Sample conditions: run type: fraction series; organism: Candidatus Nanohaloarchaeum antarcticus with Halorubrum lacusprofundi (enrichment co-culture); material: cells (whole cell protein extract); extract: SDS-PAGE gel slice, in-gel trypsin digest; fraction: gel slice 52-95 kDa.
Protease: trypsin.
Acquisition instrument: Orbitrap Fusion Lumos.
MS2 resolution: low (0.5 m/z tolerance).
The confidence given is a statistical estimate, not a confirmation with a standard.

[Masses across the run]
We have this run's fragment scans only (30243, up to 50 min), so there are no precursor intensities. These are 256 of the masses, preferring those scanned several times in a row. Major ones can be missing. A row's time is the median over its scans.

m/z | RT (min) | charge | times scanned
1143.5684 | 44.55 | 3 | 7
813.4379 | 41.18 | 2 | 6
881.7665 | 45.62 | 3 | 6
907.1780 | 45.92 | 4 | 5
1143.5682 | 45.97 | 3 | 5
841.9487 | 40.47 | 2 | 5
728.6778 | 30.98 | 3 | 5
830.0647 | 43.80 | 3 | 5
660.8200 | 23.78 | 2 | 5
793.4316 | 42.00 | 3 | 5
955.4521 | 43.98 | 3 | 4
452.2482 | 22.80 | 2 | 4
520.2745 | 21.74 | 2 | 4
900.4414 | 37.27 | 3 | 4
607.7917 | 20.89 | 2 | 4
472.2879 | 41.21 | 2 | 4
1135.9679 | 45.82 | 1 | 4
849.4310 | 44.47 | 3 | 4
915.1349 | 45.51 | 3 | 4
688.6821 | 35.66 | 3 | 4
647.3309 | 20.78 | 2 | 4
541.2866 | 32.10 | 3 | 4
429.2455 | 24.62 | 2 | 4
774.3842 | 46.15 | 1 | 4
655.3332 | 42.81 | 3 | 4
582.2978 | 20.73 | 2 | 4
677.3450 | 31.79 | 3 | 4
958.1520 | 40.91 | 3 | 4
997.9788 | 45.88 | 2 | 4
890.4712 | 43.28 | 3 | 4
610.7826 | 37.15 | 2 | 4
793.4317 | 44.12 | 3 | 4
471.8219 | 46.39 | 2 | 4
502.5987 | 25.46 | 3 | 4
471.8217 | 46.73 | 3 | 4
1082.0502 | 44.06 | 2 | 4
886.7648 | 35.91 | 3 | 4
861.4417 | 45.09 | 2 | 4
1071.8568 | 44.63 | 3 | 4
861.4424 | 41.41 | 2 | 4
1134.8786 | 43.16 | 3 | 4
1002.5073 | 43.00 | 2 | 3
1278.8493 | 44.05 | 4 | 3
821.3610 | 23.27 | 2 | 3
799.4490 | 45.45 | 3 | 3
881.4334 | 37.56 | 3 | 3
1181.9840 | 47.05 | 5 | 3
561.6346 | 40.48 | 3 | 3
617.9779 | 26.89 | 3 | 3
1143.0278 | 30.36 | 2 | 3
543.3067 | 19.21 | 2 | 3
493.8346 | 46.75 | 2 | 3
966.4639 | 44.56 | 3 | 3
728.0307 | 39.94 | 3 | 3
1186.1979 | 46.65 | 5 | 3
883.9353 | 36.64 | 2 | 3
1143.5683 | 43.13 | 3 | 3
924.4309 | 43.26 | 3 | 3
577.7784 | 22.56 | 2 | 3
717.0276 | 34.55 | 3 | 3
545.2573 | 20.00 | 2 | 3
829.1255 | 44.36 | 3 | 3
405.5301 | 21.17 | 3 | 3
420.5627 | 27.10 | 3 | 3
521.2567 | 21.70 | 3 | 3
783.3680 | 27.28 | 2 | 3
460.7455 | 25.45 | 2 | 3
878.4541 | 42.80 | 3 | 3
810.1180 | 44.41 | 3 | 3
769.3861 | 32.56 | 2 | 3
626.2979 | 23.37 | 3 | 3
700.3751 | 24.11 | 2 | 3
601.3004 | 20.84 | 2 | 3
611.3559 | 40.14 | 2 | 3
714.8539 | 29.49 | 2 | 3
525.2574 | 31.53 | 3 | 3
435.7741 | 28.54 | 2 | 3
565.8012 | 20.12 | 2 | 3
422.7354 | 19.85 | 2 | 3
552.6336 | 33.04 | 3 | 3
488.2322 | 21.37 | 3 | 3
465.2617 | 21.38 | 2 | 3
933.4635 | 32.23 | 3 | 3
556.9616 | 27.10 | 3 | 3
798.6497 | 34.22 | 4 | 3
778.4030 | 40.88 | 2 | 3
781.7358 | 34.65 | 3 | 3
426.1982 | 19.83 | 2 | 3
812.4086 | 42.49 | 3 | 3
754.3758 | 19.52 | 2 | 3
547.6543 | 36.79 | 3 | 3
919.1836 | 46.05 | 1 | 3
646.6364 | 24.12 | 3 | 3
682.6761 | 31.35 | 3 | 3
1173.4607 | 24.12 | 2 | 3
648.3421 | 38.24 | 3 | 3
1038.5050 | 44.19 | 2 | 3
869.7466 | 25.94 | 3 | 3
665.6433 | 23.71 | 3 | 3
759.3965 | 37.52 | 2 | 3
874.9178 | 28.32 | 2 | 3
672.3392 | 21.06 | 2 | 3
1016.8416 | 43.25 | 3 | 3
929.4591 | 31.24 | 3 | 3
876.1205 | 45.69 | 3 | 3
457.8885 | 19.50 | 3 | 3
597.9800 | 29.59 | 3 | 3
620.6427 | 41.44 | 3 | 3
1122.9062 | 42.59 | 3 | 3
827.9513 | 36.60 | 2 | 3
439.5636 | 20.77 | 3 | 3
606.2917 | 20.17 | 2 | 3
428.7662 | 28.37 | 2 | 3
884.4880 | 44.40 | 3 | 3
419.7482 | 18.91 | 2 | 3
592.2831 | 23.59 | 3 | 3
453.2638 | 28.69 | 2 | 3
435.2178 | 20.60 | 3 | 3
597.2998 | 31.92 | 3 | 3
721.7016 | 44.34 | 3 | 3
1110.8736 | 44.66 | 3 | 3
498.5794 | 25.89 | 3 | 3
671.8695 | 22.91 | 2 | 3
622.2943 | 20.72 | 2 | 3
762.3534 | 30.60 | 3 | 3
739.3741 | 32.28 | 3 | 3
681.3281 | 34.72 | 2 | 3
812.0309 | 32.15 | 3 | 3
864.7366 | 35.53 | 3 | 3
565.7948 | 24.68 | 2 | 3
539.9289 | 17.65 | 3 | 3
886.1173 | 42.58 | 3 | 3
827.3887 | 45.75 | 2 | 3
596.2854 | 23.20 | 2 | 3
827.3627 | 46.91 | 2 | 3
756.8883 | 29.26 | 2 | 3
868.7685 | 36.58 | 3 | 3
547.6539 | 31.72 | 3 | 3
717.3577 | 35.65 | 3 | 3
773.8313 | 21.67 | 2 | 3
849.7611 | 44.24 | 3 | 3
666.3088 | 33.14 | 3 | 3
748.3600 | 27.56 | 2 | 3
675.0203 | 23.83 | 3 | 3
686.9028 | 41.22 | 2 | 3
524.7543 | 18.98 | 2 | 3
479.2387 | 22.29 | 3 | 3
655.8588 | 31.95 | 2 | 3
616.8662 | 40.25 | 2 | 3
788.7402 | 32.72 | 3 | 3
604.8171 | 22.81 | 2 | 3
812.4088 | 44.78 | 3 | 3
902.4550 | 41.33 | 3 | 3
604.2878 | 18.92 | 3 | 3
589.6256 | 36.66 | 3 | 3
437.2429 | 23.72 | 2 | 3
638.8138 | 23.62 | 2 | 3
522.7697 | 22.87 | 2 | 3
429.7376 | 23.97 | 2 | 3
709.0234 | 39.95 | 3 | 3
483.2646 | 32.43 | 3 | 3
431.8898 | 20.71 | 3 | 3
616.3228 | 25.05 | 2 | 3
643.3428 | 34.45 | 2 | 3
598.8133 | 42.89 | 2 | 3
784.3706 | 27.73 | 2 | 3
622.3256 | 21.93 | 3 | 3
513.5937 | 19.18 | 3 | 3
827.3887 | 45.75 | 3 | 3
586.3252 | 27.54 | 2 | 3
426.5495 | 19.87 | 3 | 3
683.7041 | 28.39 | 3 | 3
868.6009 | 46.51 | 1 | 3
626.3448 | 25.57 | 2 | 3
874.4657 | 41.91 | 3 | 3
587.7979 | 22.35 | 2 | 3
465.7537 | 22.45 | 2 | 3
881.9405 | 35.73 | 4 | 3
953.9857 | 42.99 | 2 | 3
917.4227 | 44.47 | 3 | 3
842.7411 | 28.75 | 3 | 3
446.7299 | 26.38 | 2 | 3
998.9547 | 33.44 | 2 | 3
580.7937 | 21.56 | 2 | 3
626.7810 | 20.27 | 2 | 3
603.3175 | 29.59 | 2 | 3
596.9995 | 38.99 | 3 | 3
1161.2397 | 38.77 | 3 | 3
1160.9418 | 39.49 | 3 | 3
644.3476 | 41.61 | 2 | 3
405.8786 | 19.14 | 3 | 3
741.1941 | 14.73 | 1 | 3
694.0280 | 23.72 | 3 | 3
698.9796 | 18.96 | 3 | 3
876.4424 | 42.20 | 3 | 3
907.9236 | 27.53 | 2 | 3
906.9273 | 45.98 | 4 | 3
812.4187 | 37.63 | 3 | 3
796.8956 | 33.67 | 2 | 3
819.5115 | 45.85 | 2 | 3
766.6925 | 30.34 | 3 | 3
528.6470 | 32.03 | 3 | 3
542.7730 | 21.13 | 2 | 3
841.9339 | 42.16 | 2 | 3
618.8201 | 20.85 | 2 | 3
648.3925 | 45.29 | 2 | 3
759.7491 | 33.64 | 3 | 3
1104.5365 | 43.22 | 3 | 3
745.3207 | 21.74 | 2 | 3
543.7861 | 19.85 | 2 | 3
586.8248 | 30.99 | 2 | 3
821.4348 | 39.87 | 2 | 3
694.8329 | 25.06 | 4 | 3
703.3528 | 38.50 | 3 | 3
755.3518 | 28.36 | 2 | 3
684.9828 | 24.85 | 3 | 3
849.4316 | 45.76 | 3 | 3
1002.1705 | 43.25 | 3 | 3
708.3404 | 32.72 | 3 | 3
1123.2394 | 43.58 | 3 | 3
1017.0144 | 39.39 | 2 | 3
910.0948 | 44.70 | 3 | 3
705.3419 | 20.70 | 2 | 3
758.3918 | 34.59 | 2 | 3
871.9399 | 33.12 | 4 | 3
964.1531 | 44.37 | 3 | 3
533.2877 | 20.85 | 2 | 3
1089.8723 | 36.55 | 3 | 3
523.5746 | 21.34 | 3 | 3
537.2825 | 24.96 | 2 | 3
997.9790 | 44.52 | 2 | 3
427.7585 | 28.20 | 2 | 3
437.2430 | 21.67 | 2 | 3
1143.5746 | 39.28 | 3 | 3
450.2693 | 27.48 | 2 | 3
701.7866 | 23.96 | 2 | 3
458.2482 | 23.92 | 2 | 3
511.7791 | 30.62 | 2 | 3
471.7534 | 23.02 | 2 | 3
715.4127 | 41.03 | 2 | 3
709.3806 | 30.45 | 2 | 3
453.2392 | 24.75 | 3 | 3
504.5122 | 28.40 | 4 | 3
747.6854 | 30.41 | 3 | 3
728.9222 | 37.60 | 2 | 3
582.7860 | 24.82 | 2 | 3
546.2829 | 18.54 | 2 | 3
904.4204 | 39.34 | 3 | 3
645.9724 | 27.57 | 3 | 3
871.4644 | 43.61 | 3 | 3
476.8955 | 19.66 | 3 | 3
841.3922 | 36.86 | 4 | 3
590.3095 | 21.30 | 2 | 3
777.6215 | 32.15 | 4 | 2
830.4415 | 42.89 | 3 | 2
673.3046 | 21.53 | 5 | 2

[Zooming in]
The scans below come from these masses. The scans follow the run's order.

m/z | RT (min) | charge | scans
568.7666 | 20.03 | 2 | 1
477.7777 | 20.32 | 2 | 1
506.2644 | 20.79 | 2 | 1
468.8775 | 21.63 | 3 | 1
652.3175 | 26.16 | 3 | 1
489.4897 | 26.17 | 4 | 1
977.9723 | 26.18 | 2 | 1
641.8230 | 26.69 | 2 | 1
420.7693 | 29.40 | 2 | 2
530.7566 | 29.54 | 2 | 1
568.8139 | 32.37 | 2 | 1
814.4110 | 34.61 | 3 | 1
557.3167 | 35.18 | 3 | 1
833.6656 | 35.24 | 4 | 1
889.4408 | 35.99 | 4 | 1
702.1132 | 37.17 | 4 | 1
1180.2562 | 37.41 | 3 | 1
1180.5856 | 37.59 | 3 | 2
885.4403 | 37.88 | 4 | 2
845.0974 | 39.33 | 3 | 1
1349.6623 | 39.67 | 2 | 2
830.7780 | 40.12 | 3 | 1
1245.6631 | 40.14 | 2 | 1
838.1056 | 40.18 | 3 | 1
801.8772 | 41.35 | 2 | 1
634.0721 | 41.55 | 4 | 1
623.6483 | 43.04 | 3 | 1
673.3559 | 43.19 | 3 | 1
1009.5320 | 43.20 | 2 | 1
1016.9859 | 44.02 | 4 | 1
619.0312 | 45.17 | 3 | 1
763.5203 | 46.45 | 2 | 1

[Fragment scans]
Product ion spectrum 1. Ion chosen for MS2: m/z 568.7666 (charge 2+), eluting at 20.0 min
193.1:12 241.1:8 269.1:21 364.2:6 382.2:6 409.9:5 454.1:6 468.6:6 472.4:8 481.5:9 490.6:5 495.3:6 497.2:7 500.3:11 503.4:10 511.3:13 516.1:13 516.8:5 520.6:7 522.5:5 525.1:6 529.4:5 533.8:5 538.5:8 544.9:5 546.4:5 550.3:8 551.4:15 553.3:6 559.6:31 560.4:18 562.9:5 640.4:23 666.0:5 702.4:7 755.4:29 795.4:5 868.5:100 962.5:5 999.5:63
Peptide: HMLDEGHAAR (secure)
Peaks accounted for:
- 511.3: y5
- 640.4: y6 +E
- 755.4: y7 +D
- 868.5: y8 +L
- 999.5: y9 +M
- 500.3: y9(2+)
- 269.1: b2 +HM
- 382.2: b3 +L
- 497.2: b4 +D
- 962.5: b9
- 364.2: b3-H2O
- 241.1: a2
- 559.6: precursor-H2O(2+)

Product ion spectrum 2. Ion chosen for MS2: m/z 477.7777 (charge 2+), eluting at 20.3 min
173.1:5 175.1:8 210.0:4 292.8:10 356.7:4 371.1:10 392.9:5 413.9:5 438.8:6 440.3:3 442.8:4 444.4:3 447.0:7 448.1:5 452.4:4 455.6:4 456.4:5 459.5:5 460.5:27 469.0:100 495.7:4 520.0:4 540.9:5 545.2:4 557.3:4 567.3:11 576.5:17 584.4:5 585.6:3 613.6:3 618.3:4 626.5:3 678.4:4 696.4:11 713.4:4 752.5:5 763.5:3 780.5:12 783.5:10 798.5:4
Peptide: unknown

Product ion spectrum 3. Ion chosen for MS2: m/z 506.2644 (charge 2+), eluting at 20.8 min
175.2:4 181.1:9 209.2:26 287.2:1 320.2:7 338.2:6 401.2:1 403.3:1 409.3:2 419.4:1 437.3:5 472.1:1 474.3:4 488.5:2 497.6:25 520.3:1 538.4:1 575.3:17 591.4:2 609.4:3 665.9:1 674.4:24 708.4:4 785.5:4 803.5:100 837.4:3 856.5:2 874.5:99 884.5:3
Peptide: HAEVTAVER (secure)
Peaks accounted for:
- 175.2: y1 +R
- 403.3: y3 +VE
- 474.3: y4 +A
- 575.3: y5 +T
- 674.4: y6 +V
- 803.5: y7 +E
- 874.5: y8 +A
- 209.2: b2 +HA
- 338.2: b3 +E
- 437.3: b4 +V
- 538.4: b5 +T
- 609.4: b6 +A
- 708.4: b7 +V
- 837.4: b8 +E
- 785.5: y7-H2O
- 856.5: y8-H2O
- 320.2: b3-H2O
- 520.3: b5-H2O
- 591.4: b6-H2O
- 181.1: a2
- 409.3: a4
- 497.6: precursor-H2O(2+)

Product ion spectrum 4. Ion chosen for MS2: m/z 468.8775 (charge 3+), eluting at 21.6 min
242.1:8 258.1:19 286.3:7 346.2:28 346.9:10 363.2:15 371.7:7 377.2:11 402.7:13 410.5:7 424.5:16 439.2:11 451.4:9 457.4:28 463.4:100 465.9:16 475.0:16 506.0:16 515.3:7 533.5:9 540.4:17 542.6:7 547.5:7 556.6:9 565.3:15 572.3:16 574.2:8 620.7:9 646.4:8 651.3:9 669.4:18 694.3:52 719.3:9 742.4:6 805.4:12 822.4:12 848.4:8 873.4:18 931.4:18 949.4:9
Peptide: QEHHGFETYEK (secure)
Peaks accounted for:
- 439.2: y3 +YEK
- 540.4: y4 +T
- 669.4: y5 +E
- 873.4: y7 +GF
- 506.0: y8(2+) +H
- 574.2: y9(2+) +H
- 258.1: b2 +QE
- 651.3: y5-H2O
- 515.3: b4-NH3
- 286.3: b5-H2O(2+)
- 848.4: b7-NH3
- 949.4: b8-NH3
- 377.2: b3-H2O or b9(3+)
- 565.3: b9(2+) or y9-H2O(2+)

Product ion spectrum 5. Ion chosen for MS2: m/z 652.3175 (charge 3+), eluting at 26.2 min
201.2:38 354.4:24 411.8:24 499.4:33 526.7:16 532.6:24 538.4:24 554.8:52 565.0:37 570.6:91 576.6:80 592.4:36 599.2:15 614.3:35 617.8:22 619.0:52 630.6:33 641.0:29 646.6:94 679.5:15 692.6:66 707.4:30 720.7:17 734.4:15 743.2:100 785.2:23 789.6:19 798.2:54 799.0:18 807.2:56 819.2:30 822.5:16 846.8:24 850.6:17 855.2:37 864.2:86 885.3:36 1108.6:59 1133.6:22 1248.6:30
Peptide: DLNQTFKGNDDHANLPR (secure)
Peaks accounted for:
- 499.4: y4
- 707.4: y6 +HA
- 354.4: y6(2+)
- 822.5: y7 +D
- 411.8: y7(2+)
- 526.7: y9(2+) +ND
- 1108.6: y10 +G
- 554.8: y10(2+)
- 619.0: y11(2+) +K
- 692.6: y12(2+) +F
- 743.2: y13(2+) +T
- 807.2: y14(2+) +Q
- 538.4: y14(3+)
- 864.2: y15(2+) +N
- 576.6: y15(3+)
- 614.3: y16(3+) +L
- 1133.6: b10
- 1248.6: b11 +D
- 201.2: a2
- 532.6: y14-H2O(3+) or y14-NH3(3+)
- 646.6: precursor-H2O(3+)

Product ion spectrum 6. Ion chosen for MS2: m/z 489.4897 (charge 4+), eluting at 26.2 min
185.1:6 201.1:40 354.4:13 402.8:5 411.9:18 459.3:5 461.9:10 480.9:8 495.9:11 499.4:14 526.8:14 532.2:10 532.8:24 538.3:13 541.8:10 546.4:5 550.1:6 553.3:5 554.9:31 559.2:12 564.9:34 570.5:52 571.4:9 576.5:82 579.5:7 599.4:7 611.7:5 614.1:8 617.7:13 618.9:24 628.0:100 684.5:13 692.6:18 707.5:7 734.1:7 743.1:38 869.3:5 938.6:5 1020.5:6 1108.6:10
The same neutral mass as scan 5, at another charge and at about the same time. Shared peaks include scan 5's y10, y10(2+), y11(2+), y12(2+), y13(2+), y14(3+), y15(3+) and y16(3+).
Peptide: DLNQTFKGNDDHANLPR (secure)
Peaks accounted for:
- 499.4: y4
- 570.5: y5 +A
- 707.5: y6 +H
- 354.4: y6(2+)
- 411.9: y7(2+) +D
- 1108.6: y10 +GND
- 554.9: y10(2+)
- 618.9: y11(2+) +K
- 692.6: y12(2+) +F
- 743.1: y13(2+) +T
- 495.9: y13(3+)
- 538.3: y14(3+) +Q
- 576.5: y15(3+) +N
- 614.1: y16(3+) +L
- 553.3: y5-NH3
- 734.1: y13-H2O(2+)
- 684.5: b12-H2O(2+)
- 201.1: a2
- 571.4: y5 M+1

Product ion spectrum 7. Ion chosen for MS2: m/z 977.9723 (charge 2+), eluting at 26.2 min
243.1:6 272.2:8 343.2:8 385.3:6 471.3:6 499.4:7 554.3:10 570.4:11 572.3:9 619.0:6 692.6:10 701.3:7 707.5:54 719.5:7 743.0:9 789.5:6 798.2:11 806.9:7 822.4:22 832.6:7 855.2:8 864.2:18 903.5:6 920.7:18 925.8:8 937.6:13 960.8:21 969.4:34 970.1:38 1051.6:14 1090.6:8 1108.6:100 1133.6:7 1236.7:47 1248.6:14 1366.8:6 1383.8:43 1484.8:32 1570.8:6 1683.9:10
Same neutral mass as scan 6, in a different charge state and at about the same time. Recurring here: that scan's y4, y5, y6, y10, y11(2+), y12(2+) and y13(2+).
Peptide: DLNQTFKGNDDHANLPR (secure)
Peaks accounted for:
- 272.2: y2 +PR
- 385.3: y3 +L
- 499.4: y4 +N
- 570.4: y5 +A
- 707.5: y6 +H
- 822.4: y7 +D
- 937.6: y8 +D
- 1051.6: y9 +N
- 1108.6: y10 +G
- 1236.7: y11 +K
- 619.0: y11(2+)
- 1383.8: y12 +F
- 692.6: y12(2+)
- 1484.8: y13 +T
- 743.0: y13(2+)
- 806.9: y14(2+) +Q
- 864.2: y15(2+) +N
- 920.7: y16(2+) +L
- 343.2: b3 +DLN
- 471.3: b4 +Q
- 572.3: b5 +T
- 719.5: b6 +F
- 1133.6: b10
- 1248.6: b11 +D
- 1570.8: b14 +HAN
- 1683.9: b15 +L
- 1090.6: y10-H2O
- 1366.8: y12-NH3
- 798.2: y14-H2O(2+)
- 855.2: y15-H2O(2+)
- 554.3: b5-H2O
- 701.3: b6-H2O
- 969.4: precursor-H2O(2+)

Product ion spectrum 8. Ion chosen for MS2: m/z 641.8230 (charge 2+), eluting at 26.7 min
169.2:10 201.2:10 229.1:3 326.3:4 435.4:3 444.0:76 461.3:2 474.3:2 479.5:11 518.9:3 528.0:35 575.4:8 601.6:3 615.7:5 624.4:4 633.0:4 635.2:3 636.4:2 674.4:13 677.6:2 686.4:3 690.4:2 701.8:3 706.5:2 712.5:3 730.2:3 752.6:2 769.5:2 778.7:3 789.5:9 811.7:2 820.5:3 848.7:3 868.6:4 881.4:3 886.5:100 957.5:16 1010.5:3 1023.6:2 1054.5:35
Peptide: DIPAPDVNTGQR (secure)
Peaks accounted for:
- 461.3: y4
- 575.4: y5 +N
- 674.4: y6 +V
- 789.5: y7 +D
- 886.5: y8 +P
- 444.0: y8(2+)
- 957.5: y9 +A
- 479.5: y9(2+)
- 1054.5: y10 +P
- 528.0: y10(2+)
- 229.1: b2 +DI
- 326.3: b3 +P
- 868.6: y8-H2O
- 690.4: b7-H2O
- 201.2: a2
- 633.0: precursor-H2O(2+)

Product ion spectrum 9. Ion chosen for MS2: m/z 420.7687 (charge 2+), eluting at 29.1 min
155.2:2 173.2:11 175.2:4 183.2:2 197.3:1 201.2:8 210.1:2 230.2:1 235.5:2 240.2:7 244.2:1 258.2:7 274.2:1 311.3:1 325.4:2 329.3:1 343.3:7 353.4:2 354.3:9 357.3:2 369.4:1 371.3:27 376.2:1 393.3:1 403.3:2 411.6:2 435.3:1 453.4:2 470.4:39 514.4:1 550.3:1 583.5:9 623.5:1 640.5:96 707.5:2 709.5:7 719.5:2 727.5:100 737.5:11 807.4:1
Peptide: LSGIVPVR (secure)
Peaks accounted for:
- 175.2: y1 +R
- 470.4: y4 +VPV
- 583.5: y5 +I
- 640.5: y6 +G
- 727.5: y7 +S
- 201.2: b2 +LS
- 258.2: b3 +G
- 354.3: y3-NH3
- 709.5: y7-H2O
- 240.2: b3-H2O
- 173.2: a2
- 343.3: a4
- 371.3: y3 or b4

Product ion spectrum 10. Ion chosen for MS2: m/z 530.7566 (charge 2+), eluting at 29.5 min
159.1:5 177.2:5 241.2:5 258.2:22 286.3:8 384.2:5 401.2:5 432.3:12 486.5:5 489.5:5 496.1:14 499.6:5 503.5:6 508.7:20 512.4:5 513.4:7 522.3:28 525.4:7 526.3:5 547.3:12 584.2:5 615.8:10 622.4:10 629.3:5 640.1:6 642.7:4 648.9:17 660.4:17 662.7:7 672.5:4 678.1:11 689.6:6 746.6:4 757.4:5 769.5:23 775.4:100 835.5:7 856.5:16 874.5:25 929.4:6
Peptide: WVDLDAGER (secure)
Peaks accounted for:
- 432.3: y4
- 547.3: y5 +D
- 660.4: y6 +L
- 775.4: y7 +D
- 874.5: y8 +V
- 401.2: b3 +WVD
- 629.3: b5 +LD
- 856.5: y8-H2O
- 384.2: b3-NH3
- 258.2: a2
- 672.5: a6

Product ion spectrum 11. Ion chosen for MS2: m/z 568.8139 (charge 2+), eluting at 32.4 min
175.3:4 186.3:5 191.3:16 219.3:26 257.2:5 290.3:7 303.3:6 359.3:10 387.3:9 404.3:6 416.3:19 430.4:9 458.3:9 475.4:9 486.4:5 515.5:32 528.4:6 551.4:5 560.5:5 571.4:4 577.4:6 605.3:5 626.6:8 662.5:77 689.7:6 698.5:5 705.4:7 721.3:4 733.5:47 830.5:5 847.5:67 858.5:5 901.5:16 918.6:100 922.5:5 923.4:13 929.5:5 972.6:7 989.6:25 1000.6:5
Peptide: FAANAFVIQR (secure)
Peaks accounted for:
- 175.3: y1 +R
- 303.3: y2 +Q
- 416.3: y3 +I
- 515.5: y4 +V
- 662.5: y5 +F
- 733.5: y6 +A
- 847.5: y7 +N
- 918.6: y8 +A
- 989.6: y9 +A
- 219.3: b2 +FA
- 290.3: b3 +A
- 404.3: b4 +N
- 475.4: b5 +A
- 721.3: b7 +FV
- 830.5: y7-NH3
- 901.5: y8-NH3
- 972.6: y9-NH3
- 387.3: b4-NH3
- 458.3: b5-NH3
- 605.3: b6-NH3
- 191.3: a2

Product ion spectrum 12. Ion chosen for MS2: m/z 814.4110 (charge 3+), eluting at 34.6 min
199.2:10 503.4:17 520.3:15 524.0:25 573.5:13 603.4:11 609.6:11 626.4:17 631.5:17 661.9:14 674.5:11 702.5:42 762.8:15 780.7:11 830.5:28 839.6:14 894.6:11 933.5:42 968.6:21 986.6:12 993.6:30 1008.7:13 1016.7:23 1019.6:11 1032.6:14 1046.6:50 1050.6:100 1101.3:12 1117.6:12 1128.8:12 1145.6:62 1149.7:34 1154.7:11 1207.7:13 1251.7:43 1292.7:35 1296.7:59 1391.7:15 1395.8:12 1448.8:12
Peptide: HIGPDPDSNLVFVGYQAQGTLGR (secure)
Peaks accounted for:
- 503.4: y5
- 631.5: y6 +Q
- 702.5: y7 +A
- 830.5: y8 +Q
- 993.6: y9 +Y
- 1050.6: y10 +G
- 1149.7: y11 +V
- 1296.7: y12 +F
- 1395.8: y13 +V
- 520.3: b5
- 933.5: b9
- 1046.6: b10 +L
- 524.0: b10(2+)
- 1145.6: b11 +V
- 573.5: b11(2+)
- 1292.7: b12 +F
- 1391.7: b13 +V
- 1448.8: b14 +G
- 1032.6: y10-H2O

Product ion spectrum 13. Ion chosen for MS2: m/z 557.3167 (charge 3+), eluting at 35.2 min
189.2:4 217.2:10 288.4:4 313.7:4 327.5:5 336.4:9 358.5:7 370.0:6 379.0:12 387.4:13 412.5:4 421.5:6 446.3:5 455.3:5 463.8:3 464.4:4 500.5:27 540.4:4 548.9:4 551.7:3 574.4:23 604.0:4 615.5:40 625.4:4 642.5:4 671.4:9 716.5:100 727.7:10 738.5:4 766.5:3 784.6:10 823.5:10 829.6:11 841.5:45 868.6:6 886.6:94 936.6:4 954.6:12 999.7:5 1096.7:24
Peptide: TDTKQPLGITDLVLR (probable)
Peaks accounted for:
- 288.4: y2 +LR
- 387.4: y3 +V
- 500.5: y4 +L
- 615.5: y5 +D
- 716.5: y6 +T
- 829.6: y7 +I
- 886.6: y8 +G
- 999.7: y9 +L
- 1096.7: y10 +P
- 548.9: y10(2+)
- 727.7: y13(2+) +TKQ
- 217.2: b2 +TD
- 446.3: b4 +TK
- 574.4: b5 +Q
- 671.4: b6 +P
- 336.4: b6(2+)
- 784.6: b7 +L
- 841.5: b8 +G
- 421.5: b8(2+)
- 954.6: b9 +I
- 642.5: b12(2+) +TDL
- 604.0: y11-H2O(2+)
- 766.5: b7-H2O
- 823.5: b8-H2O
- 936.6: b9-H2O
- 189.2: a2

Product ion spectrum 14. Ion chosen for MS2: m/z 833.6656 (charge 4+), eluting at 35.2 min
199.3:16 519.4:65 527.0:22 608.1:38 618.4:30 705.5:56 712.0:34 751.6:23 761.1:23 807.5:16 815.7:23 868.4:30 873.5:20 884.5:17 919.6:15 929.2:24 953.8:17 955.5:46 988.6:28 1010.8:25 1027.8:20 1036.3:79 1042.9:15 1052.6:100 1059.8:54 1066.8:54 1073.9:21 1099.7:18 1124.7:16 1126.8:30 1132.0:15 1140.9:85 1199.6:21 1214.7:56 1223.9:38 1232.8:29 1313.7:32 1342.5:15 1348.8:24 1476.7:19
Peptide: LIDSLRGESKDPFLFHYNFPSYSVGETGR (secure)
Peaks accounted for:
- 519.4: y5
- 618.4: y6 +V
- 705.5: y7 +S
- 868.4: y8 +Y
- 955.5: y9 +S
- 1052.6: y10 +P
- 527.0: y10(2+)
- 1199.6: y11 +F
- 1313.7: y12 +N
- 1476.7: y13 +Y
- 807.5: y14(2+) +H
- 1059.8: y18(2+)
- 1036.3: y27(3+)
- 1073.9: y28(3+) +I
- 884.5: b8
- 1099.7: b10 +SK
- 1214.7: b11 +D
- 608.1: b11(2+)
- 1066.8: b18(2+)
- 712.0: b18(3+)
- 1140.9: b19(2+) +F
- 761.1: b19(3+)
- 1232.8: b21(2+) +PS
- 919.6: b16-H2O(2+)
- 1348.8: b23-H2O(2+)
- 199.3: a2
- 1132.0: b19-H2O(2+) or b19-NH3(2+)

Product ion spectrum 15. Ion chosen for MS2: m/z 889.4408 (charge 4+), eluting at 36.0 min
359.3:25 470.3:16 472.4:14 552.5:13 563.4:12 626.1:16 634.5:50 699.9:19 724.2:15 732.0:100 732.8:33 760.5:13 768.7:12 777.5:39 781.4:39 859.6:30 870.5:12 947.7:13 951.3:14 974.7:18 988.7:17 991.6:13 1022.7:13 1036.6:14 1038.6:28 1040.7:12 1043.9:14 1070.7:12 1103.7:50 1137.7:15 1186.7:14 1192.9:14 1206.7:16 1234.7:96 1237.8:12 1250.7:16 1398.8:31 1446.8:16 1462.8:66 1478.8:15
Peptide: GVVGHLAPQEDMPFTEEGVVPDLVM(+15.99)NPHALPSR (secure)
Peaks accounted for:
- 359.3: y3 +PSR
- 472.4: y4 +L
- 777.5: y7 +PHA
- 1038.6: y9 +M(+15.99)N
- 1137.7: y10 +V
- 1250.7: y11 +L
- 626.1: y11(2+)
- 1462.8: y13 +PD
- 732.0: y13(2+)
- 974.7: y26(3+)
- 563.4: b6
- 634.5: b7 +A
- 1103.7: b11
- 552.5: b11(2+)
- 1234.7: b12 +M
- 1478.8: b14 +PF
- 760.5: y7-NH3
- 1206.7: a12
- 859.6: b9 or y16(2+)

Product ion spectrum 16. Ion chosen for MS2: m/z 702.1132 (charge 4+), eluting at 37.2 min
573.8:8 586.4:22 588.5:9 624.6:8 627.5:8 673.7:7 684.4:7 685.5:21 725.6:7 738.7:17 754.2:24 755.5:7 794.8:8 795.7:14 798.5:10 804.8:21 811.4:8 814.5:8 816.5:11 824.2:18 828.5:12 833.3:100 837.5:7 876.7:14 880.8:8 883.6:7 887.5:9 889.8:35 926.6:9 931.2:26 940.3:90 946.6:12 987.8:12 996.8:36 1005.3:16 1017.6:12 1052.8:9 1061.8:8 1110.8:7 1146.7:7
Peptide: AALADGSDLITLGTGALANHDWPDRVR (probable)
Peaks accounted for:
- 828.5: y6
- 725.6: y12(2+)
- 754.2: y13(2+) +G
- 804.8: y14(2+) +T
- 833.3: y15(2+) +G
- 889.8: y16(2+) +L
- 940.3: y17(2+) +T
- 996.8: y18(2+) +I
- 1110.8: y20(2+) +DL
- 586.4: b7
- 814.5: b9 +DL
- 811.4: y6-NH3

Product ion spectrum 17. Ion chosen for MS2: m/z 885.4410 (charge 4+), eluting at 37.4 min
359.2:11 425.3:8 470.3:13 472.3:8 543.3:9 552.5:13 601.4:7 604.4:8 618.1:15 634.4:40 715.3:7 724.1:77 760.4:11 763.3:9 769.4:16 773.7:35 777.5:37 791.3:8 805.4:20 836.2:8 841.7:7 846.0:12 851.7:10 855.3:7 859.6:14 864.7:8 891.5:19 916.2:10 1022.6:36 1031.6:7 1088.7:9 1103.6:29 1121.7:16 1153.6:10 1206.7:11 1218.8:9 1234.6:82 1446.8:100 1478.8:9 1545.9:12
Against scan 15, the neutral mass is about 16.00 Da lighter. Recurring here: that scan's b7, b11, b11(2+), b14, y3, y4 and y7. Moved by the same mass, divided by the ion's charge: that scan's y9 to 1022.6, y10 to 1121.7, y13 to 1446.8, y13(2+) to 724.1.
Peptide: GVVGHLAPQEDMPFTEEGVVPDLVMNPHALPSR (secure)
Peaks accounted for:
- 359.2: y3 +PSR
- 472.3: y4 +L
- 543.3: y5 +A
- 777.5: y7 +PH
- 891.5: y8 +N
- 1022.6: y9 +M
- 1121.7: y10 +V
- 1446.8: y13 +PDL
- 724.1: y13(2+)
- 1545.9: y14 +V
- 773.7: y14(2+)
- 851.7: y16(2+) +GV
- 916.2: y17(2+) +E
- 769.4: y21(3+)
- 1218.8: y22(2+) +M
- 634.4: b7
- 859.6: b9 +PQ
- 1103.6: b11 +ED
- 552.5: b11(2+)
- 1478.8: b14 +MPF
- 855.3: b16(2+) +TE
- 760.4: y7-NH3
- 841.7: b9-H2O
- 846.0: b16-H2O(2+)
- 1206.7: a12
- 618.1: b12(2+) or y11(2+)
- 1234.6: b12 or y11

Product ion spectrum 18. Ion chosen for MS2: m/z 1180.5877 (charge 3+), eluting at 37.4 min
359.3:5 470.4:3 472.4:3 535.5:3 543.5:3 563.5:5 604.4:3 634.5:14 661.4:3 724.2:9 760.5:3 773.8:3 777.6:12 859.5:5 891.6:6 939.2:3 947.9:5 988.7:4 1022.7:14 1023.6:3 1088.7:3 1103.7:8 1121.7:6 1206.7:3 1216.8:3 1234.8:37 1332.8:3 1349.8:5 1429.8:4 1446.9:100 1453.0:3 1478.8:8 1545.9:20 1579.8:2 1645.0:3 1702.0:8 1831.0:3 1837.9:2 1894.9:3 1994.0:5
Peptide: GVVGHLAPQEDMPFTEEGVVPDLVMNPHALPSR picked at isotope +1 (secure)
Peaks accounted for:
- 359.3: y3 +PSR
- 472.4: y4 +L
- 543.5: y5 +A
- 777.6: y7 +PH
- 891.6: y8 +N
- 1022.7: y9 +M
- 1121.7: y10 +V
- 1234.8: y11 +L
- 1349.8: y12 +D
- 1446.9: y13 +P
- 724.2: y13(2+)
- 1545.9: y14 +V
- 773.8: y14(2+)
- 1645.0: y15 +V
- 1702.0: y16 +G
- 1831.0: y17 +E
- 563.5: b6
- 634.5: b7 +A
- 859.5: b9 +PQ
- 988.7: b10 +E
- 1478.8: b14
- 1579.8: b15 +T
- 1837.9: b17 +EE
- 1894.9: b18 +G
- 1994.0: b19 +V
- 760.5: y7-NH3
- 1332.8: y12-NH3
- 1429.8: y13-NH3
- 939.2: b18-H2O(2+)
- 535.5: a6
- 1206.7: a12
- 1103.7: b11 or y10-H2O
- 1023.6: y9 M+1

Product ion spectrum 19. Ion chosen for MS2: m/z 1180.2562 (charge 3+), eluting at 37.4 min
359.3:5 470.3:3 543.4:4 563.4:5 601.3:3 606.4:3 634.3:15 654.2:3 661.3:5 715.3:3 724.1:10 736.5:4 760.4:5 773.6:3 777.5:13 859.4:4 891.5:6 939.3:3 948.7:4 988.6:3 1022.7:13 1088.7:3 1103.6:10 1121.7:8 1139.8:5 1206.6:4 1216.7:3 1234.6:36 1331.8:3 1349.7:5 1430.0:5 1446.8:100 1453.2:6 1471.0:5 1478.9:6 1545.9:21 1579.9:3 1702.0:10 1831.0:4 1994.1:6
Same neutral mass as scan 17, in a different charge state and at about the same time. Recurring here: scan 17's y5, y7, y8, y10, y13, y13(2+), y14 and y14(2+).
Peptide: GVVGHLAPQEDMPFTEEGVVPDLVMNPHALPSR (secure)
Peaks accounted for:
- 359.3: y3 +PSR
- 543.4: y5 +AL
- 777.5: y7 +PH
- 891.5: y8 +N
- 1121.7: y10 +VM
- 1349.7: y12 +DL
- 1446.8: y13 +P
- 724.1: y13(2+)
- 1545.9: y14 +V
- 773.6: y14(2+)
- 1702.0: y16 +GV
- 1831.0: y17 +E
- 654.2: y18(3+) +E
- 1453.2: y26(2+)
- 563.4: b6
- 634.3: b7 +A
- 988.6: b10 +PQE
- 1103.6: b11 +D
- 1478.9: b14 +MPF
- 1579.9: b15 +T
- 1994.1: b19
- 760.4: y7-NH3
- 606.4: a7
- 1206.6: a12
- 1022.7: y9 or y19-NH3(2+)
- 1234.6: b12 or y11

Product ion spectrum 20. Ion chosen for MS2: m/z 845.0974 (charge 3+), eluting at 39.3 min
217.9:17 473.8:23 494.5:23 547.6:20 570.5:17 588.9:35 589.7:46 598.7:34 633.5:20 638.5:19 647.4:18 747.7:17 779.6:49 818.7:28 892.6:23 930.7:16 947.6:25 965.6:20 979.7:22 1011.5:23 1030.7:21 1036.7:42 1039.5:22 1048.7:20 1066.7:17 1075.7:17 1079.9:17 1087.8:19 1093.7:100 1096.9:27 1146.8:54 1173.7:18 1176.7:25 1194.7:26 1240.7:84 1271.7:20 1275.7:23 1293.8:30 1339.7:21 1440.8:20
Peptide: KTFVFAHDFTVFGGSLGEVFAEK (probable)
Peaks accounted for:
- 494.5: y4
- 779.6: y7 +GEV
- 892.6: y8 +L
- 979.7: y9 +S
- 1036.7: y10 +G
- 1240.7: y12 +FG
- 1339.7: y13 +V
- 473.8: b8(2+)
- 1194.7: b10 +FT
- 1293.8: b11 +V
- 647.4: b11(2+)
- 1176.7: b10-H2O
- 547.6: y11(2+) or b9(2+)
- 1075.7: b9-H2O or y11-H2O
- 1093.7: y11 or b9
- 1440.8: y14 or b12

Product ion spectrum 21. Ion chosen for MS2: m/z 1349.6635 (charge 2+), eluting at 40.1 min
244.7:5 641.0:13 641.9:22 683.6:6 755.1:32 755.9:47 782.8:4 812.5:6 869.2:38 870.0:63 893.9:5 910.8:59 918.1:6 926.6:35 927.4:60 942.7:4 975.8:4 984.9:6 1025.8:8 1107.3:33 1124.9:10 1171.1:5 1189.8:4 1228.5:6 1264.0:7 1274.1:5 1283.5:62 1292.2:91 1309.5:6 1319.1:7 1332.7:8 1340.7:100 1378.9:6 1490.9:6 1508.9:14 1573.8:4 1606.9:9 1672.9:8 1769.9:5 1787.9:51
Peptide: DQLESSADDIDLDRVDQVFFITR picked at isotope +1 (probable)
Peaks accounted for:
- 683.6: y5
- 782.8: y6 +V
- 910.8: y7 +Q
- 1025.8: y8 +D
- 1124.9: y9 +V
- 1508.9: y12 +LDR
- 755.1: y12(2+)
- 812.5: y13(2+) +D
- 869.2: y14(2+) +I
- 926.6: y15(2+) +D
- 1189.8: b11
- 1573.8: b14 +LDR
- 1672.9: b15 +V
- 1787.9: b16 +D
- 893.9: y7-NH3
- 1264.0: y10-NH3
- 1378.9: y11-NH3
- 1490.9: y12-H2O
- 1606.9: y13-NH3
- 1769.9: b16-H2O

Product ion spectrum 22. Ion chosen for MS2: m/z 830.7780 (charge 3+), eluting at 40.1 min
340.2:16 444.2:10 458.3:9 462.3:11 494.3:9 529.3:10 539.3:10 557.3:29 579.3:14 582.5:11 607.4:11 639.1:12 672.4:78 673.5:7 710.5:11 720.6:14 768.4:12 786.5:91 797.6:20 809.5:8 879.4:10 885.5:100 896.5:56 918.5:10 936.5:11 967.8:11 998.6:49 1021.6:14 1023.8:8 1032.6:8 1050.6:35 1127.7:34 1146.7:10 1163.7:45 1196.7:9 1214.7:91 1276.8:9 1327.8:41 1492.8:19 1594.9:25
Peptide: VTGGELPNQPGIISEIVNPLSEAR (secure)
Peaks accounted for:
- 462.3: y4
- 672.4: y6 +PL
- 786.5: y7 +N
- 885.5: y8 +V
- 998.6: y9 +I
- 1127.7: y10 +E
- 1214.7: y11 +S
- 1327.8: y12 +I
- 1594.9: y15 +PGI
- 967.8: y18(2+) +PNQ
- 444.2: b5
- 557.3: b6 +L
- 768.4: b8 +PN
- 896.5: b9 +Q
- 1050.6: b11 +PG
- 1163.7: b12 +I
- 582.5: b12(2+)
- 1276.8: b13 +I
- 639.1: b13(2+)
- 1492.8: b15 +SE
- 539.3: b6-H2O
- 879.4: b9-NH3
- 1032.6: b11-H2O
- 1146.7: b12-NH3
- 529.3: a6

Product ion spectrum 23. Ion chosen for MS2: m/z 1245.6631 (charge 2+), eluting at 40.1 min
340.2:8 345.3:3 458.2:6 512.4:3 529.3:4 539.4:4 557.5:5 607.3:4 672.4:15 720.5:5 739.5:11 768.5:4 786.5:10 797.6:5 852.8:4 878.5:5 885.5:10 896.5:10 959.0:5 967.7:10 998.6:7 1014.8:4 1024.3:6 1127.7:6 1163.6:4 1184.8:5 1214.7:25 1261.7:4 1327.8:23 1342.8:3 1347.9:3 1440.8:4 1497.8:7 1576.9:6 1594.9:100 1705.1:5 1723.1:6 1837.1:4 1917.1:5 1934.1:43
The same neutral mass as scan 22, in a different charge state and at about the same time. Shared peaks include scan 22's y7, y8, y9, y10, y11, y12, y15 and y18(2+).
Peptide: VTGGELPNQPGIISEIVNPLSEAR (secure)
Peaks accounted for:
- 672.4: y6
- 786.5: y7 +N
- 885.5: y8 +V
- 998.6: y9 +I
- 1127.7: y10 +E
- 1214.7: y11 +S
- 1327.8: y12 +I
- 1440.8: y13 +I
- 1497.8: y14 +G
- 1594.9: y15 +P
- 1723.1: y16 +Q
- 1837.1: y17 +N
- 1934.1: y18 +P
- 967.7: y18(2+)
- 1024.3: y19(2+) +L
- 896.5: b9
- 1163.6: b12 +PGI
- 1576.9: y15-H2O
- 1917.1: y18-NH3
- 539.4: b6-H2O
- 878.5: b9-H2O
- 529.3: a6

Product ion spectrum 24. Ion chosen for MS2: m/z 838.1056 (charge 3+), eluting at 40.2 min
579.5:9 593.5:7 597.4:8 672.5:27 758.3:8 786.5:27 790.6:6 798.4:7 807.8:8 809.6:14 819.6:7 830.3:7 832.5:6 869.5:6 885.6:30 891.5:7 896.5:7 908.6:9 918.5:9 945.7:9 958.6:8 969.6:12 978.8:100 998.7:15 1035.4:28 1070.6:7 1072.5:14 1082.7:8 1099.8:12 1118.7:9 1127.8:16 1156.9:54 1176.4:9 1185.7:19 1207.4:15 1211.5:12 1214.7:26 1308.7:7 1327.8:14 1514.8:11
Relative to scan 22, this peptide measures about 21.98 Da heavier. Shared peaks include scan 22's y6, y7, y8, y9, y10, y11 and y12. Shifted by that mass: scan 22's b6 to 579.5, b8 to 790.6, b9 to 918.5, b11 to 1072.5, b12 to 1185.7.
Peptide: VTGGELPNQPGIISEIVNPLSEAR plus a sodium ion in place of a proton (+21.982 Da), site not determined (probable)
Peaks accounted for:
- 672.5: y6
- 786.5: y7 +N
- 885.6: y8 +V
- 998.7: y9 +I
- 1127.8: y10 +E
- 1214.7: y11 +S
- 1327.8: y12 +I
- 1099.8: y20(2+)
- 1156.9: y22(2+) +GG
- 1207.4: y23(2+) +T
- 579.5: b6
- 790.6: b8 +PN
- 918.5: b9 +Q
- 1072.5: b11 +PG
- 1185.7: b12 +I
- 593.5: b12(2+)
- 1514.8: b15 +ISE
- 969.6: b19(2+)
- 958.6: y18-H2O(2+)
- 832.5: precursor-H2O(3+)

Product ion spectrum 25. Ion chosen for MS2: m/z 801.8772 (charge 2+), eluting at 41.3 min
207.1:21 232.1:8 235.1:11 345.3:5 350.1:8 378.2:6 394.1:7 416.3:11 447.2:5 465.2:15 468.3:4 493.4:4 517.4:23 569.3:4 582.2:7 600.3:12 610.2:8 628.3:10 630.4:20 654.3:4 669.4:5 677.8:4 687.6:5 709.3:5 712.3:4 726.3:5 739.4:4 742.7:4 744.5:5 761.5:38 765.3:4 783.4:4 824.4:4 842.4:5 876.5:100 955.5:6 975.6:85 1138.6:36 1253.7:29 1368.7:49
Peptide: SFDDYVDMITAIGR (secure)
Peaks accounted for:
- 232.1: y2 +GR
- 345.3: y3 +I
- 416.3: y4 +A
- 517.4: y5 +T
- 630.4: y6 +I
- 761.5: y7 +M
- 876.5: y8 +D
- 975.6: y9 +V
- 1138.6: y10 +Y
- 1253.7: y11 +D
- 1368.7: y12 +D
- 235.1: b2 +SF
- 350.1: b3 +D
- 465.2: b4 +D
- 628.3: b5 +Y
- 842.4: b7 +VD
- 744.5: y7-NH3
- 447.2: b4-H2O
- 610.2: b5-H2O
- 709.3: b6-H2O
- 824.4: b7-H2O
- 207.1: a2
- 600.3: a5

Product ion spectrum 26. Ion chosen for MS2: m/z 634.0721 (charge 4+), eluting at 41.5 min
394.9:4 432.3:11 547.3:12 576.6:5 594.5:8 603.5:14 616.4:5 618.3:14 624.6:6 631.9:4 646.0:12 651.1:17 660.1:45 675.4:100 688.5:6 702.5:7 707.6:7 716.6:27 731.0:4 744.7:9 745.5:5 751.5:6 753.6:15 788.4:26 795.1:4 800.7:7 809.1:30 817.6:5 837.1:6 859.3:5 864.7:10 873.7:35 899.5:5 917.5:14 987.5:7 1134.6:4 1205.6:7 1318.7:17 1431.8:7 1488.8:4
Peptide: GELNGKEGVFPDNFAVQINELDK (probable)
Peaks accounted for:
- 618.3: y5
- 859.3: y7 +QI
- 646.0: y11(2+)
- 688.5: y18(3+)
- 707.6: y19(3+) +G
- 788.4: b15(2+)

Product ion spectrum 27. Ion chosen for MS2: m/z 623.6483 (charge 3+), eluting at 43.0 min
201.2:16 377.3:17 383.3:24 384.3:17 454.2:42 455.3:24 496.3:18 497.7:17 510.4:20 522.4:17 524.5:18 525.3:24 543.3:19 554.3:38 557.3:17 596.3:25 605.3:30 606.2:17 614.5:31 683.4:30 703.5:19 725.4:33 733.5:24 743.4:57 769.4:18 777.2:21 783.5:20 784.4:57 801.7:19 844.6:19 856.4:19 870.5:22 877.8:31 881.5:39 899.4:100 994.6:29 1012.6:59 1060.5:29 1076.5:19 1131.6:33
Peptide: ESLAAAAELLDTEVAEHV picked at isotope +1 (secure)
Peaks accounted for:
- 455.3: y4
- 554.3: y5 +V
- 683.4: y6 +E
- 784.4: y7 +T
- 899.4: y8 +D
- 1012.6: y9 +L
- 201.2: b4(2+)
- 543.3: b6 +AA
- 614.5: b7 +A
- 743.4: b8 +E
- 856.4: b9 +L
- 383.3: b4-H2O
- 454.2: b5-H2O
- 525.3: b6-H2O
- 596.3: b7-H2O
- 725.4: b8-H2O or y14-H2O(2+)

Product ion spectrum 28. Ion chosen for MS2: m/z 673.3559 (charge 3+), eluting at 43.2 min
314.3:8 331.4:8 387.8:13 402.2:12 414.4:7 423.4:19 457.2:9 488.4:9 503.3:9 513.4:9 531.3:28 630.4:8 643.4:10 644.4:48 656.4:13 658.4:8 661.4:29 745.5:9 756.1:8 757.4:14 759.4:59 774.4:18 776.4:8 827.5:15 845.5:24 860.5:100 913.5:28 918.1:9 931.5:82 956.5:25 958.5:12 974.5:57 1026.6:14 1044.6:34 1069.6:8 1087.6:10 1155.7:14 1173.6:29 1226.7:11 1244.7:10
Peptide: QGISFQLAELATDIEQVR (secure)
Peaks accounted for:
- 402.2: y3 +QVR
- 531.3: y4 +E
- 644.4: y5 +I
- 759.4: y6 +D
- 860.5: y7 +T
- 931.5: y8 +A
- 1044.6: y9 +L
- 1173.6: y10 +E
- 1244.7: y11 +A
- 661.4: b6
- 331.4: b6(2+)
- 774.4: b7 +L
- 387.8: b7(2+)
- 845.5: b8 +A
- 423.4: b8(2+)
- 974.5: b9 +E
- 1087.6: b10 +L
- 630.4: b12(2+) +AT
- 1026.6: y9-H2O
- 1226.7: y11-H2O
- 643.4: b6-H2O
- 757.4: b7-NH3
- 827.5: b8-H2O
- 956.5: b9-H2O
- 1069.6: b10-H2O
- 913.5: y8-H2O or b17-H2O(2+)

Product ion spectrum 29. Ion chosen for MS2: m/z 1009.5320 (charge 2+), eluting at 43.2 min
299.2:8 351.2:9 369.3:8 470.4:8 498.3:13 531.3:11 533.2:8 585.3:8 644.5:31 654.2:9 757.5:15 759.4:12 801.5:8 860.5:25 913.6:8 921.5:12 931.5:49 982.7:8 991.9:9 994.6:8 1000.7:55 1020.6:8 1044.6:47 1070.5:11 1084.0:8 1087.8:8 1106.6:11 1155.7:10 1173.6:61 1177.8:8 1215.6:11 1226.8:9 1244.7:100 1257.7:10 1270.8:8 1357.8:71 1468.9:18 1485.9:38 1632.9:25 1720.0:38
The same neutral mass as scan 28, at another charge and at about the same time. Recurring here: that scan's y4, y5, y6, y7, y8, y9, y10 and y11.
Peptide: QGISFQLAELATDIEQVR (secure)
Peaks accounted for:
- 531.3: y4
- 644.5: y5 +I
- 759.4: y6 +D
- 860.5: y7 +T
- 931.5: y8 +A
- 1044.6: y9 +L
- 1173.6: y10 +E
- 1244.7: y11 +A
- 1357.8: y12 +L
- 1485.9: y13 +Q
- 1632.9: y14 +F
- 1720.0: y15 +S
- 299.2: b3 +QGI
- 533.2: b5 +SF
- 913.6: y8-H2O
- 1155.7: y10-H2O
- 1468.9: y13-NH3
- 369.3: b4-NH3
- 757.5: b7-NH3
- 1070.5: b10-NH3
- 1000.7: precursor-H2O(2+)

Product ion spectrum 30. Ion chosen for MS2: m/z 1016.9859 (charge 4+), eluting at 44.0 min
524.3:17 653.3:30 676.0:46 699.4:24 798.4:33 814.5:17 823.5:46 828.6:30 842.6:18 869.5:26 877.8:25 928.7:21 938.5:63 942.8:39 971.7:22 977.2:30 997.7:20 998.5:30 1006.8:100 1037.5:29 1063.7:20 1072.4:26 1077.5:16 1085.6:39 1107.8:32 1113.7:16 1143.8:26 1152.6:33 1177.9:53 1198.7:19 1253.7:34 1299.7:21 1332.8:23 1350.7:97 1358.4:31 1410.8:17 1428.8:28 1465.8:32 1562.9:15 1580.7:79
Peptide: EADHVFVATDLTEKVVEQMAASIDDPTDVDGIEEFTK (secure)
Peaks accounted for:
- 524.3: y4
- 653.3: y5 +E
- 823.5: y7 +GI
- 938.5: y8 +D
- 1037.5: y9 +V
- 1152.6: y10 +D
- 1253.7: y11 +T
- 1350.7: y12 +P
- 676.0: y12(2+)
- 1465.8: y13 +D
- 1580.7: y14 +D
- 699.4: b6
- 798.4: b7 +V
- 869.5: b8 +A
- 1085.6: b10 +TD
- 1198.7: b11 +L
- 1299.7: b12 +T
- 1428.8: b13 +E
- 828.6: b15(2+) +KV
- 942.8: b17(2+) +VE
- 1006.8: b18(2+) +Q
- 1072.4: b19(2+) +M
- 1107.8: b20(2+) +A
- 1358.4: b25(2+)
- 1332.8: y12-H2O
- 1410.8: b13-H2O
- 997.7: b18-H2O(2+)
- 1177.9: b22-H2O(2+)

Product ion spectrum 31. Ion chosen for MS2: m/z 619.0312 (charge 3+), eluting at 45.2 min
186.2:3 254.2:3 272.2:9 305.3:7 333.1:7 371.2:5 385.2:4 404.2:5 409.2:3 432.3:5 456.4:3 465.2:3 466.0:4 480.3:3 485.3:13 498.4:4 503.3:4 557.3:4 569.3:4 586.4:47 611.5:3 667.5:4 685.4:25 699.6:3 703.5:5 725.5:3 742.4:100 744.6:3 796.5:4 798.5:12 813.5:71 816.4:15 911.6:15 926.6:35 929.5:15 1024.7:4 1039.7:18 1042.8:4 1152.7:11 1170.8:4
Peptide: GAGFVATVILLAGVTNVPR (secure)
Peaks accounted for:
- 272.2: y2 +PR
- 371.2: y3 +V
- 485.3: y4 +N
- 586.4: y5 +T
- 685.4: y6 +V
- 742.4: y7 +G
- 813.5: y8 +A
- 926.6: y9 +L
- 1039.7: y10 +L
- 1152.7: y11 +I
- 333.1: b4
- 432.3: b5 +V
- 503.3: b6 +A
- 816.4: b9 +TVI
- 929.5: b10 +L
- 1042.8: b11 +L
- 1170.8: b13 +AG
- 254.2: y2-H2O
- 569.3: y5-NH3
- 667.5: y6-H2O
- 796.5: y8-NH3
- 798.5: b9-H2O
- 911.6: b10-H2O
- 456.4: b10-H2O(2+)
- 1024.7: b11-H2O
- 404.2: a5

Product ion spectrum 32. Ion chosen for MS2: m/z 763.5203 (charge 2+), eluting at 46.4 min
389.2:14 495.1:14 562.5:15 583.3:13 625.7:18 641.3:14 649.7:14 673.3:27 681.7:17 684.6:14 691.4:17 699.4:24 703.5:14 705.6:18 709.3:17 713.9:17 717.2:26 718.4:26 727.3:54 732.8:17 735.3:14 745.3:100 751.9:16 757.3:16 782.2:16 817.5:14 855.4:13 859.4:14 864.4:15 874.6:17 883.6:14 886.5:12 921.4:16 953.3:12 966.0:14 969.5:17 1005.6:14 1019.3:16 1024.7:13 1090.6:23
Peptide: none found

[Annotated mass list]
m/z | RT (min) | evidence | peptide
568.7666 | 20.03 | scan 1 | HMLDEGHAAR
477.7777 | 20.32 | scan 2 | unlabelled
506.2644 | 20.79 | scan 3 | HAEVTAVER
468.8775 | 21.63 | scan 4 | QEHHGFETYEK
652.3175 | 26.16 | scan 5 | DLNQTFKGNDDHANLPR
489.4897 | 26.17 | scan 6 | DLNQTFKGNDDHANLPR
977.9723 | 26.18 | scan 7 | DLNQTFKGNDDHANLPR
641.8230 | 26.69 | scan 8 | DIPAPDVNTGQR
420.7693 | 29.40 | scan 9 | LSGIVPVR
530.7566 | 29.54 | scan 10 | WVDLDAGER
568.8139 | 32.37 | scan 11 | FAANAFVIQR
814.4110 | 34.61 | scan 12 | HIGPDPDSNLVFVGYQAQGTLGR
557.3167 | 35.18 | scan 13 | TDTKQPLGITDLVLR
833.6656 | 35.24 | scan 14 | LIDSLRGESKDPFLFHYNFPSYSVGETGR
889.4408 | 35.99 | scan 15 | GVVGHLAPQEDMPFTEEGVVPDLVM(+15.99)NPHALPSR
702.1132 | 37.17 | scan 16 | AALADGSDLITLGTGALANHDWPDRVR
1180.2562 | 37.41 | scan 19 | GVVGHLAPQEDMPFTEEGVVPDLVMNPHALPSR
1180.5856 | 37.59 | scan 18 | GVVGHLAPQEDMPFTEEGVVPDLVMNPHALPSR picked at isotope +1
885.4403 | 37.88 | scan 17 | GVVGHLAPQEDMPFTEEGVVPDLVMNPHALPSR
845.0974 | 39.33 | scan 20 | KTFVFAHDFTVFGGSLGEVFAEK
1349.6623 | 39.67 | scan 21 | DQLESSADDIDLDRVDQVFFITR picked at isotope +1
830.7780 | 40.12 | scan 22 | VTGGELPNQPGIISEIVNPLSEAR
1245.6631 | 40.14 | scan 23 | VTGGELPNQPGIISEIVNPLSEAR
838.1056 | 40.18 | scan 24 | VTGGELPNQPGIISEIVNPLSEAR with a sodium ion in place of a proton (+21.982 Da); the site is not settled
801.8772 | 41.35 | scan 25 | SFDDYVDMITAIGR
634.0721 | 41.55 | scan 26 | GELNGKEGVFPDNFAVQINELDK
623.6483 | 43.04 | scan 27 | ESLAAAAELLDTEVAEHV picked at isotope +1
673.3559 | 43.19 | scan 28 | QGISFQLAELATDIEQVR
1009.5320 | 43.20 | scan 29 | QGISFQLAELATDIEQVR
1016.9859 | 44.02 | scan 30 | EADHVFVATDLTEKVVEQMAASIDDPTDVDGIEEFTK
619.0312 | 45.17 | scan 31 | GAGFVATVILLAGVTNVPR
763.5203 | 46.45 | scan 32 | unlabelled